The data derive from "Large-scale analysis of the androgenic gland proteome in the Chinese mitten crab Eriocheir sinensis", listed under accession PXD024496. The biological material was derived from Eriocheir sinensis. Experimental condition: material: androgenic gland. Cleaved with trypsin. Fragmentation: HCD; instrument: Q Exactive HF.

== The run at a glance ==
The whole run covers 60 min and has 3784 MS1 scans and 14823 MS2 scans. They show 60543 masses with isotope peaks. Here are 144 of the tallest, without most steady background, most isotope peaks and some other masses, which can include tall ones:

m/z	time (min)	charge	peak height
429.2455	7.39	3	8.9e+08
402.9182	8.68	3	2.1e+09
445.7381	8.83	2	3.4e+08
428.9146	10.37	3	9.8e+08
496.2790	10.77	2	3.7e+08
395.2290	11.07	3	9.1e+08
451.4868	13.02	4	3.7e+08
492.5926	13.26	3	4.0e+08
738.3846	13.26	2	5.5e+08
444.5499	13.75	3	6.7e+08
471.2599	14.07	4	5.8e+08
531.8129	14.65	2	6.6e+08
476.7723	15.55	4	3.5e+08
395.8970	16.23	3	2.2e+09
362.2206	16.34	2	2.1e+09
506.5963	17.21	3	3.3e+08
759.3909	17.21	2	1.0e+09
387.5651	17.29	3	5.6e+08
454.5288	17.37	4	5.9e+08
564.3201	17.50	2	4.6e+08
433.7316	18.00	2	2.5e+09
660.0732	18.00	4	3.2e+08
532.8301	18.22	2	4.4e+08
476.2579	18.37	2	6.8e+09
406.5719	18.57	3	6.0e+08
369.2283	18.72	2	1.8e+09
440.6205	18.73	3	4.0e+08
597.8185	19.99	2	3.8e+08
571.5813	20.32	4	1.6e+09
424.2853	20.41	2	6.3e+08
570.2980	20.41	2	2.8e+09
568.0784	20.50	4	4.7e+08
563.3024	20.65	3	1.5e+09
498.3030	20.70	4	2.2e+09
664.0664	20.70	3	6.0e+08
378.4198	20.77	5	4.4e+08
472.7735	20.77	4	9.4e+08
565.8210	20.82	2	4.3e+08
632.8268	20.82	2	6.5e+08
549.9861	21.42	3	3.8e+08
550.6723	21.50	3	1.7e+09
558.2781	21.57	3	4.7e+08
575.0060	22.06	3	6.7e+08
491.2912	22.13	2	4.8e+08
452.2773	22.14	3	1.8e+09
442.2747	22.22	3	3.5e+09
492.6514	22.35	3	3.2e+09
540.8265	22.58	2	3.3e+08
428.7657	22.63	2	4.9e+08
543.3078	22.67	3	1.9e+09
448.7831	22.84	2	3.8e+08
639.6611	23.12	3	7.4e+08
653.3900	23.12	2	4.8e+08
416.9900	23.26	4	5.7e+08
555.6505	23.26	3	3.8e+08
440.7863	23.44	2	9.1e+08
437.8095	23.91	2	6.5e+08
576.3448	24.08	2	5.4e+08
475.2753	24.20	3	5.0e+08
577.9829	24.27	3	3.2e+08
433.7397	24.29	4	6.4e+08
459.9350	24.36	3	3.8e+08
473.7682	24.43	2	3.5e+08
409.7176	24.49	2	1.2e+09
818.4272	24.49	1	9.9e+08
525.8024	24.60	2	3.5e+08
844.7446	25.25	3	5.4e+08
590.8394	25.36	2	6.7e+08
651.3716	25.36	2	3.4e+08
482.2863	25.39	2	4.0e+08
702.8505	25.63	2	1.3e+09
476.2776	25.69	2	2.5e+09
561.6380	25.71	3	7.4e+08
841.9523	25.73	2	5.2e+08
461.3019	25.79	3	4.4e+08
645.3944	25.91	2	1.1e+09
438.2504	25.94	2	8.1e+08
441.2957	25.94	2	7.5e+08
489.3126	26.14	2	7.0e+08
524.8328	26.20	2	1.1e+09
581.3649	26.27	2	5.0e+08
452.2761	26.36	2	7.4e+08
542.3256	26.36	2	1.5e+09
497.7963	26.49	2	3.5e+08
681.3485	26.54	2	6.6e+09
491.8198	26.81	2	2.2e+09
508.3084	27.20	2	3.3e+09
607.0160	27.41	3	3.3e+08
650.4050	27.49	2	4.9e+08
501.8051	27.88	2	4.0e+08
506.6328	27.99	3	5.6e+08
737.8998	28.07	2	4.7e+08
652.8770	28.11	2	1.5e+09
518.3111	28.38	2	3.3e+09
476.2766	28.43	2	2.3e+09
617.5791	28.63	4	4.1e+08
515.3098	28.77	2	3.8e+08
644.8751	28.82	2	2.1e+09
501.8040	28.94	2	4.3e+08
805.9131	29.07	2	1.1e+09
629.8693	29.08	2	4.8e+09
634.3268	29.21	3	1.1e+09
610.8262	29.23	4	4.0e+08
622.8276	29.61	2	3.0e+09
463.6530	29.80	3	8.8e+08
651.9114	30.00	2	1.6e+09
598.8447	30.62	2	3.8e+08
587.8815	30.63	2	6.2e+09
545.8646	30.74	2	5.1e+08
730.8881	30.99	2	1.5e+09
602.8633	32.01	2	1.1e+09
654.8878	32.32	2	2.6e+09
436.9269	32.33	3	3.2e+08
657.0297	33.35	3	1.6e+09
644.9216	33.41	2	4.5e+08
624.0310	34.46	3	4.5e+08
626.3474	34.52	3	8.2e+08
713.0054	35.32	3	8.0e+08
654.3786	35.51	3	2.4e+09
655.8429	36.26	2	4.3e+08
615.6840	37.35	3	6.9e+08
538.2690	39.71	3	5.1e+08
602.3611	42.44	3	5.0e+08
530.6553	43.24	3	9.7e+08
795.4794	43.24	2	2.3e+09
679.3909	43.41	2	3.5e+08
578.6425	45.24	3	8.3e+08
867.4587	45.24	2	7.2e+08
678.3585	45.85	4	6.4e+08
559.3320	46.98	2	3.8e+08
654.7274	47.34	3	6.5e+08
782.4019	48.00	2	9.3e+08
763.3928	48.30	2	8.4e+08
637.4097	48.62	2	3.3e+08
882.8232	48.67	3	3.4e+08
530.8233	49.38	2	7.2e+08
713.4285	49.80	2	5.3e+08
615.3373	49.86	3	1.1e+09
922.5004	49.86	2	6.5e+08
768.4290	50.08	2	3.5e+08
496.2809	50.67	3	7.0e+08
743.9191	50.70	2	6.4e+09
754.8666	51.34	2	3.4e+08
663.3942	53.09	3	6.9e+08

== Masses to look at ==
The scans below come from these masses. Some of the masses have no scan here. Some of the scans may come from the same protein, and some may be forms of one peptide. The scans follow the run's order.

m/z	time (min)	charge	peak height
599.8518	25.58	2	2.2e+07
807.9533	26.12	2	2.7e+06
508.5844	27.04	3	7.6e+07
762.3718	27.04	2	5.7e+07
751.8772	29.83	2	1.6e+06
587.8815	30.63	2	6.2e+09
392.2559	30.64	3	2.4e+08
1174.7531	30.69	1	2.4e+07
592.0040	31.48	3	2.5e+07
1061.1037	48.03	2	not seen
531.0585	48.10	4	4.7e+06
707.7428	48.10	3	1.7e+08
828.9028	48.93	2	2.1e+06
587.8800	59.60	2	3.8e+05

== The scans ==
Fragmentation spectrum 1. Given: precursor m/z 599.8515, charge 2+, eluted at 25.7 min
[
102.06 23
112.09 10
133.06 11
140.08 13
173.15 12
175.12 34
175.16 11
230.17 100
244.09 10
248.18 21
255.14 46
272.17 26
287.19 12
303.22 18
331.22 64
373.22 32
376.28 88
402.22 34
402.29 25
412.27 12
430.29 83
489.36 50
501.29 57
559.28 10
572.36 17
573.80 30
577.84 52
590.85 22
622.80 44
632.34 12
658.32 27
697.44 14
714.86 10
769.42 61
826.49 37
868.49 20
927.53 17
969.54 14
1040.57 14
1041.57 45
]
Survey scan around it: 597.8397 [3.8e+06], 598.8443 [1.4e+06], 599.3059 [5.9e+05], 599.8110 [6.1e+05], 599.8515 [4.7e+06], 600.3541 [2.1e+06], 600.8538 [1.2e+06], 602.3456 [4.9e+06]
Peptide call: (+229.16)-TVPLGETPR
Assignment confidence: 99%
Other contenders: nothing close
From: DNA damage-binding protein 1 (DDB1, A0A1L5YR24, Eriocheir sinensis)
Peak annotations:
102.06,immonium E
112.09,immonium R-NH3
175.12,y1
230.17,intact tag
255.14,y2-NH3
272.17,y2
303.22,a1
331.22,b1
373.22,y3
402.29,a2
412.27,b2-H2O
430.29,b2
559.28,y5
590.85,prec-H2O(2+)
697.44,b5
769.42,y7
826.49,b6
868.49,y8
927.53,b7

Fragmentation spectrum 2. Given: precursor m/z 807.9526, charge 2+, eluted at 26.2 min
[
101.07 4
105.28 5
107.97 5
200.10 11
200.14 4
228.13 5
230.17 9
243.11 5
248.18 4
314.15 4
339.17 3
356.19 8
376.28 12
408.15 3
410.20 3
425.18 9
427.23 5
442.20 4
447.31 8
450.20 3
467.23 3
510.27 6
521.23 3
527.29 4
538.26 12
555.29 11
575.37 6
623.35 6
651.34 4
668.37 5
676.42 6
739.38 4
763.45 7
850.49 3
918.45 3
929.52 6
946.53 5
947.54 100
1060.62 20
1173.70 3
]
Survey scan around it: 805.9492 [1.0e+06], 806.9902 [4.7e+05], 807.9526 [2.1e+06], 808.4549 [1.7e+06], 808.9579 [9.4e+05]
Peptide call: GAAQNIIPSSTGAAK(+229.16)
Assignment confidence: 99%
Other contenders: nothing close
From: Glyceraldehyde-3-phosphate dehydrogenase (D7RF64, Eriocheir sinensis)
Peak annotations:
101.07,a2
200.10,b3
200.14,int(NI-CO)
228.13,int(NI)
230.17,intact tag
243.11,int(QN)
314.15,int(AQN)
356.19,int(QNI)
376.28,y1
425.18,b5-NH3
427.23,int(AQNI)
442.20,b5
447.31,y2
527.29,a6
538.26,b6-NH3
555.29,b6
575.37,y4
651.34,b7-NH3
668.37,b7
676.42,y5
763.45,y6
850.49,y7
929.52,y8-H2O
947.54,y8
1060.62,y9
1173.70,y10

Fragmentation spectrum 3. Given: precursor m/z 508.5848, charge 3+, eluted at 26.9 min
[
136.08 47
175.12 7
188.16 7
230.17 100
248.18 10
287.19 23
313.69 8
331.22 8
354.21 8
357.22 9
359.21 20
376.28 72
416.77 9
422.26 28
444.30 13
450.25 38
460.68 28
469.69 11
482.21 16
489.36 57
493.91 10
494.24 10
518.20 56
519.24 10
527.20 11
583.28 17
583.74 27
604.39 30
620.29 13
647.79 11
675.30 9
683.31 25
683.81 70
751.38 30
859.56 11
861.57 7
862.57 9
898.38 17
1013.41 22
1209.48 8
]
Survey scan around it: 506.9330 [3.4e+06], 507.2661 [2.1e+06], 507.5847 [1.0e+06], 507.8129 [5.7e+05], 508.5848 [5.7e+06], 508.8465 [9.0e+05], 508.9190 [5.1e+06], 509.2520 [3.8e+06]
Peptide call: (+229.16)-EC(+57.02)TYDDIK(+229.16), carrying a sodium ion in place of a proton (+21.982 Da) at an undetermined site
Assignment confidence: 90%
Other contenders: nothing close
From: Glyceraldehyde-3-phosphate dehydrogenase (D7RF64, Eriocheir sinensis)
Peak annotations:
136.08,immonium Y
230.17,intact tag
313.69,y3(2+)
331.22,a1
359.21,b1
376.28,y1
489.36,y2
519.24,b2
583.28,y7(2+)
620.29,b3
898.38,b5

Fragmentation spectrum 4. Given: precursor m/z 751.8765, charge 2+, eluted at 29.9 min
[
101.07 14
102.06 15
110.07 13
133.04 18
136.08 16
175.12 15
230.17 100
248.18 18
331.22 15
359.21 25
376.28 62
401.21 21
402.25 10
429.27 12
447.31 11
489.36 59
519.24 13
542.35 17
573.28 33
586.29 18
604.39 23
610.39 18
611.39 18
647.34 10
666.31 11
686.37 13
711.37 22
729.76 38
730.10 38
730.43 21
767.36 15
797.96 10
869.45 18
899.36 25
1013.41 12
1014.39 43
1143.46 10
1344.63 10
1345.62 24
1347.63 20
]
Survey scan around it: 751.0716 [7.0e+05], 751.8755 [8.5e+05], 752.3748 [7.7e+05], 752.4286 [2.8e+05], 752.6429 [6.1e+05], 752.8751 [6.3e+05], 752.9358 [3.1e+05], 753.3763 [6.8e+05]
Peptide call: (+229.16)-EC(+57.02)TYDDIK(+229.16) isolated at M+1
Assignment confidence: 90%
Other contenders: nothing close
From: Glyceraldehyde-3-phosphate dehydrogenase (D7RF64, Eriocheir sinensis)
Peak annotations:
102.06,immonium E
133.04,immonium C(cam)
136.08,immonium Y
230.17,intact tag
331.22,a1
359.21,b1
376.28,y1
489.36,y2
519.24,b2
604.39,y3
1013.41,b6

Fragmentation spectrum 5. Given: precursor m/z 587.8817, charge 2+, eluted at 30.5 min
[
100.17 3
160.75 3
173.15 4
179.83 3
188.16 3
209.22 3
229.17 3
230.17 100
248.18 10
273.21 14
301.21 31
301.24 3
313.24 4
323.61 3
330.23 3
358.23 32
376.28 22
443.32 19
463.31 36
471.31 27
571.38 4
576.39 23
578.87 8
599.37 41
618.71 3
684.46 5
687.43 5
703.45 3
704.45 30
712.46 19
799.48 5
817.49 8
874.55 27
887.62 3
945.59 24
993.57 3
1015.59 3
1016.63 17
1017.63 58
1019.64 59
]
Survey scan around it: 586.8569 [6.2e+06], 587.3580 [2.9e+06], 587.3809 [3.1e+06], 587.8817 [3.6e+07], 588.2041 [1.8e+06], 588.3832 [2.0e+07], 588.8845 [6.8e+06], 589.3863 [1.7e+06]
Peptide call: (+229.16)-AGIQLSK(+229.16)
Assignment confidence: 98%
Other contenders: nothing close
From: Glyceraldehyde-3-phosphate dehydrogenase (D7RF64, Eriocheir sinensis)
Peak annotations:
230.17,intact tag
273.21,a1
301.21,b1
330.23,a2
358.23,b2
376.28,y1
443.32,a3
463.31,y2
471.31,b3
571.38,a4
576.39,y3
578.87,prec-H2O(2+)
599.37,b4
684.46,a5
687.43,y4-NH3
704.45,y4
712.46,b5
799.48,b6
874.55,y6

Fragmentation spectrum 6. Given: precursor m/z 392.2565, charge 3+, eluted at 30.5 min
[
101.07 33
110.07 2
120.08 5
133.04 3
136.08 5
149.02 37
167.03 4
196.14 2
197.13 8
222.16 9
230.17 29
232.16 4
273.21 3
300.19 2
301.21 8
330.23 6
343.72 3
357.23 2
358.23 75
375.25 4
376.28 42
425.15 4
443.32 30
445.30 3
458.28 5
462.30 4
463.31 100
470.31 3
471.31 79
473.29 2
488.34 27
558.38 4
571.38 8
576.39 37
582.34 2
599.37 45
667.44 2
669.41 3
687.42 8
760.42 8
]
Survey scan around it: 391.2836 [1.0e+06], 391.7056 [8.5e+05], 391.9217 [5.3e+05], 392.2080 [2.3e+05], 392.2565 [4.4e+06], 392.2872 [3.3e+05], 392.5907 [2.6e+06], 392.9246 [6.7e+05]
Same neutral mass as scan 5, in a different charge state and at about the same time. The peaks in common include scan 5's b1, b2, b3, b4, y1, y2 and y3.
Peptide call: (+229.16)-AGIQLSK(+229.16)
Assignment confidence: 98%
Other contenders: nothing close
From: Glyceraldehyde-3-phosphate dehydrogenase (D7RF64, Eriocheir sinensis)
Peak annotations:
101.07,immonium Q
230.17,intact tag
232.16,y2(2+)
273.21,a1
301.21,b1
330.23,a2
343.72,y4-H2O(2+)
358.23,b2
376.28,y1
443.32,a3
445.30,y2-H2O
463.31,y2
471.31,b3
558.38,y3-H2O
571.38,a4
576.39,y3
582.34,b4-NH3
599.37,b4
687.42,y4-NH3

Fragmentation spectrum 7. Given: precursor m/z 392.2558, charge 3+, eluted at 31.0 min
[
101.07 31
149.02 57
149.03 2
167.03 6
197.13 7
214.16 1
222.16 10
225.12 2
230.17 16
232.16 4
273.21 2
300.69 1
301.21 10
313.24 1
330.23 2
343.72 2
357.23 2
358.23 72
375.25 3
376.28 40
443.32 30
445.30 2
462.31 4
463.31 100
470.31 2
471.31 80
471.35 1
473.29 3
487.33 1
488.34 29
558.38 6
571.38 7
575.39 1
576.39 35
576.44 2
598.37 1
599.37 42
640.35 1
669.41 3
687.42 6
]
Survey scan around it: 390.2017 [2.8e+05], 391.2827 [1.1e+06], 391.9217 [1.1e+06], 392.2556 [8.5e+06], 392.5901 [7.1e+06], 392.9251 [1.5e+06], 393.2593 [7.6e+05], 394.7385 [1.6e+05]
The same precursor as scan 6. Recurring here: that scan's b1, b2, b3, b4, y1, y2, y2(2+) and y3.
Peptide call: (+229.16)-AGIQLSK(+229.16)
Assignment confidence: 98%
Other contenders: nothing close
From: Glyceraldehyde-3-phosphate dehydrogenase (D7RF64, Eriocheir sinensis)
Peak annotations:
101.07,immonium Q
230.17,intact tag
232.16,y2(2+)
273.21,a1
301.21,b1
330.23,a2
343.72,y4-H2O(2+)
358.23,b2
376.28,y1
443.32,a3
445.30,y2-H2O
463.31,y2
471.31,b3
558.38,y3-H2O
571.38,a4
576.39,y3
599.37,b4
687.42,y4-NH3

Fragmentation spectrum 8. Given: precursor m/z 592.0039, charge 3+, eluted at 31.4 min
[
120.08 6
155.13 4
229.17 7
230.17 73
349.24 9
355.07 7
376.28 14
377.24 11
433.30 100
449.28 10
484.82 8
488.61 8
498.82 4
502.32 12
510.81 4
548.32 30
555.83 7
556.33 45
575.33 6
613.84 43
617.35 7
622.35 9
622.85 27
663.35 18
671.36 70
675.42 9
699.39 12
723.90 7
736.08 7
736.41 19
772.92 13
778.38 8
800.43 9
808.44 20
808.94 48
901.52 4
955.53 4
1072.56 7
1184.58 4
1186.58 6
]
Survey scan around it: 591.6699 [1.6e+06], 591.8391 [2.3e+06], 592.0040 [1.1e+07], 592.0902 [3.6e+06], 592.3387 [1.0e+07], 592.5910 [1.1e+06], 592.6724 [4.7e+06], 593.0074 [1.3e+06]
Peptide call: (+229.16)-FYK(+229.16)VDDN(+0.98)GK(+229.16)
Assignment confidence: 99%
Other contenders: nothing close
From: Ubiquitin-ribosomal protein eS31 fusion protein (D7RF65, Eriocheir sinensis)
Peak annotations:
120.08,immonium F
230.17,intact tag
349.24,a1
376.28,y1
377.24,b1
433.30,y2
449.28,b3(2+)
498.82,b4(2+)
548.32,y3
556.33,b5(2+)
613.84,b6(2+)
663.35,y4
671.36,b7(2+)
699.39,y8(2+)
778.38,y5

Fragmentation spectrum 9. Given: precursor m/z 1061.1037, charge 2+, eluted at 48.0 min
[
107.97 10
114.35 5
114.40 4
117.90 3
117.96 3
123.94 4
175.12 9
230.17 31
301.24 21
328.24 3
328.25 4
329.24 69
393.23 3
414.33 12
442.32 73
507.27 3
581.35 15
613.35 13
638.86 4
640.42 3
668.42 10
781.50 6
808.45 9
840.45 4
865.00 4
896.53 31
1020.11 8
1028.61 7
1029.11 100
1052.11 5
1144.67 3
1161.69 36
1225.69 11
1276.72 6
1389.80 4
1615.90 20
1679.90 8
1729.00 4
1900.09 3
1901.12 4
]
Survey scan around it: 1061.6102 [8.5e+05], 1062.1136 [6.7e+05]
Peptide call: (+229.16)-VIPELN(+0.98)GK(+229.16)LTGM(+15.99)AFR
Assignment confidence: 90%
Other contenders: nothing close
From: Glyceraldehyde-3-phosphate dehydrogenase (D7RF64, Eriocheir sinensis)
Peak annotations:
175.12,y1
230.17,intact tag
301.24,a1
329.24,b1
393.23,y3
414.33,a2
442.32,b2
581.35,y9-CH4SO(2+)
613.35,y9(2+)
640.42,a4
668.42,b4
781.50,b5
808.45,y13-CH4SO(2+)
840.45,y13(2+)
865.00,b12(2+)
896.53,b6
1029.11,prec-CH4SO(2+)
1052.11,prec-H2O(2+)
1161.69,y9-CH4SO
1225.69,y9
1276.72,y10-CH4SO
1389.80,y11-CH4SO
1615.90,y13-CH4SO
1679.90,y13
1729.00,b12

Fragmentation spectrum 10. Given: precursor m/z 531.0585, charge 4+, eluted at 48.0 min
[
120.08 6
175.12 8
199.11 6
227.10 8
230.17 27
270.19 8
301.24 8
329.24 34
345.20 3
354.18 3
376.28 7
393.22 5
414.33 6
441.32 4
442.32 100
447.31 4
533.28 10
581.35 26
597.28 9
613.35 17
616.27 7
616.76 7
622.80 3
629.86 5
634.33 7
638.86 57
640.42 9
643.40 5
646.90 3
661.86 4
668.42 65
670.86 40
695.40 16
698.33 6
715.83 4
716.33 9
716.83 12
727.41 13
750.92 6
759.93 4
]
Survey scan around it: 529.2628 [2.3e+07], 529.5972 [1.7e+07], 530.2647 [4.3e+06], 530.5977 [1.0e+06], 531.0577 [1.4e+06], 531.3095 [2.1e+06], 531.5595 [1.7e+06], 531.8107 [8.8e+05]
Same neutral mass as scan 9, in a different charge state and at about the same time. The peaks in common include scan 9's b1, b2, b4, y1, y3 and y9(2+).
Peptide call: (+229.16)-VIPELN(+0.98)GK(+229.16)LTGM(+15.99)AFR
Assignment confidence: 99%
Other contenders: nothing close
From: Glyceraldehyde-3-phosphate dehydrogenase (D7RF64, Eriocheir sinensis)
Peak annotations:
120.08,immonium F
175.12,y1
199.11,int(PE-CO)
227.10,int(PE)
230.17,intact tag
301.24,a1
329.24,b1
393.22,y3
414.33,a2
442.32,b2
533.28,y5-CH4SO
581.35,y9-CH4SO(2+)
597.28,y5
613.35,y9(2+)
634.33,y6-CH4SO
638.86,y10-CH4SO(2+)
640.42,a4
643.40,int(LN(+0.98)GK(+229.16))
646.90,b8-H2O(2+)
661.86,y10-H2O(2+)
668.42,b4
670.86,y10(2+)
695.40,y11-CH4SO(2+)
698.33,y6
727.41,y11(2+)

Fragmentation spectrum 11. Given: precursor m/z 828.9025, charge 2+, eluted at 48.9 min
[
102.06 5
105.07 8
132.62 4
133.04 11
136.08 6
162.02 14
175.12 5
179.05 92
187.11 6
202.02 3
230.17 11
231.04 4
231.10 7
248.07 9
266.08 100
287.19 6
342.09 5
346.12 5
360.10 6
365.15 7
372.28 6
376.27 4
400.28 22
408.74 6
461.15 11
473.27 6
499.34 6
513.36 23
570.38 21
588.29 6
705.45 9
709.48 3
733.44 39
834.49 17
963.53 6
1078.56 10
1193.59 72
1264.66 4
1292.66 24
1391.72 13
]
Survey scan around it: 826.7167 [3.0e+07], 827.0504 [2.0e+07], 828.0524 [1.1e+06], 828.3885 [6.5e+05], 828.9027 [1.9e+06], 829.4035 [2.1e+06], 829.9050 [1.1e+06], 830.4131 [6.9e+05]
Peptide call: (+229.16)-GILGYTEDDVVSC(+57.02)
Assignment confidence: 99%
Other contenders: nothing close
From: Glyceraldehyde-3-phosphate dehydrogenase (D7RF64, Eriocheir sinensis)
Peak annotations:
102.06,immonium E
133.04,immonium C(cam)
136.08,immonium Y
179.05,y1
187.11,int(VS)
230.17,intact tag
231.10,int(TE)
248.07,y2-H2O
266.08,y2
287.19,b1
342.09,int(EDD-H2O)
346.12,int(TED)
360.10,int(EDD)
365.15,y3
372.28,a2
400.28,b2
461.15,int(TEDD)
513.36,b3
570.38,b4
705.45,a5
733.44,b5
834.49,b6
963.53,b7
1078.56,b8
1193.59,b9
1264.66,a10
1292.66,b10
1391.72,b11

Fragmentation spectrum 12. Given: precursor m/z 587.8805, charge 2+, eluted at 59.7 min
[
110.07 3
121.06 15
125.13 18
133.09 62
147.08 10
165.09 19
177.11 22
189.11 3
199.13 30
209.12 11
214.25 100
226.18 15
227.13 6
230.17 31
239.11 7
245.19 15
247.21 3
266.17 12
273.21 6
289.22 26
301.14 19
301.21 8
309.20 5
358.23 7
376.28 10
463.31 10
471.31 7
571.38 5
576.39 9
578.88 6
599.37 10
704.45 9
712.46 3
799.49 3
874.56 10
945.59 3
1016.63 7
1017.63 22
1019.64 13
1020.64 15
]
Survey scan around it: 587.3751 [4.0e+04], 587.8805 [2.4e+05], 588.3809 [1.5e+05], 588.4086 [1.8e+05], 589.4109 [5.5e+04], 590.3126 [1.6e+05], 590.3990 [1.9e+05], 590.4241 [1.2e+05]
Same neutral mass as scan 7, at another charge, but 29 min later. Shared peaks include that scan's b1, b2, b3, b4, y1, y2 and y3.
Peptide call: (+229.16)-AGIQLSK(+229.16)
Assignment confidence: 98%
Other contenders: nothing close
From: Glyceraldehyde-3-phosphate dehydrogenase (D7RF64, Eriocheir sinensis)
Peak annotations:
230.17,intact tag
273.21,a1
301.21,b1
358.23,b2
376.28,y1
463.31,y2
471.31,b3
571.38,a4
576.39,y3
578.88,prec-H2O(2+)
599.37,b4
704.45,y4
712.46,b5
799.49,b6
874.56,y6

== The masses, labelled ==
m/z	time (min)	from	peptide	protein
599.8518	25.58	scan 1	(+229.16)-TVPLGETPR	DDB1
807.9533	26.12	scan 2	GAAQNIIPSSTGAAK(+229.16)	Glyceraldehyde-3-phosphate dehydrogenase (D7RF64)
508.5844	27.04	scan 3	(+229.16)-EC(+57.02)TYDDIK(+229.16) with a sodium ion in place of a proton (+21.982 Da) (unlocalised)	Glyceraldehyde-3-phosphate dehydrogenase (D7RF64)
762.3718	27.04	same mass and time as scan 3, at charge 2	(+229.16)-EC(+57.02)TYDDIK(+229.16) with a sodium ion in place of a proton (+21.982 Da) (unlocalised)	Glyceraldehyde-3-phosphate dehydrogenase (D7RF64)
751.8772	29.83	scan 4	(+229.16)-EC(+57.02)TYDDIK(+229.16) isolated at M+1	Glyceraldehyde-3-phosphate dehydrogenase (D7RF64)
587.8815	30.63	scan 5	(+229.16)-AGIQLSK(+229.16)	Glyceraldehyde-3-phosphate dehydrogenase (D7RF64)
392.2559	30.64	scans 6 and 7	(+229.16)-AGIQLSK(+229.16)	Glyceraldehyde-3-phosphate dehydrogenase (D7RF64)
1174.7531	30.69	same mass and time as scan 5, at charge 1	(+229.16)-AGIQLSK(+229.16)	Glyceraldehyde-3-phosphate dehydrogenase (D7RF64)
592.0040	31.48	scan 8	(+229.16)-FYK(+229.16)VDDN(+0.98)GK(+229.16)	Ubiquitin-ribosomal protein eS31 fusion protein (D7RF65)
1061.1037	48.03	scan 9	(+229.16)-VIPELN(+0.98)GK(+229.16)LTGM(+15.99)AFR	Glyceraldehyde-3-phosphate dehydrogenase (D7RF64)
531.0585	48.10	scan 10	(+229.16)-VIPELN(+0.98)GK(+229.16)LTGM(+15.99)AFR	Glyceraldehyde-3-phosphate dehydrogenase (D7RF64)
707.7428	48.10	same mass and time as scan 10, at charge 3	(+229.16)-VIPELN(+0.98)GK(+229.16)LTGM(+15.99)AFR	Glyceraldehyde-3-phosphate dehydrogenase (D7RF64)
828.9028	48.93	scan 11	(+229.16)-GILGYTEDDVVSC(+57.02)	Glyceraldehyde-3-phosphate dehydrogenase (D7RF64)
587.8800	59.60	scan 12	(+229.16)-AGIQLSK(+229.16)	Glyceraldehyde-3-phosphate dehydrogenase (D7RF64)

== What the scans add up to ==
- Scans 2, 3, 4, 5, 6, 7, 9, 10, 11 and 12: 5 peptides of Glyceraldehyde-3-phosphate dehydrogenase (D7RF64, Eriocheir sinensis). These scans cover residues 198-212, 217-231, 249-256, 269-281 and 296-302 of its 333 residues.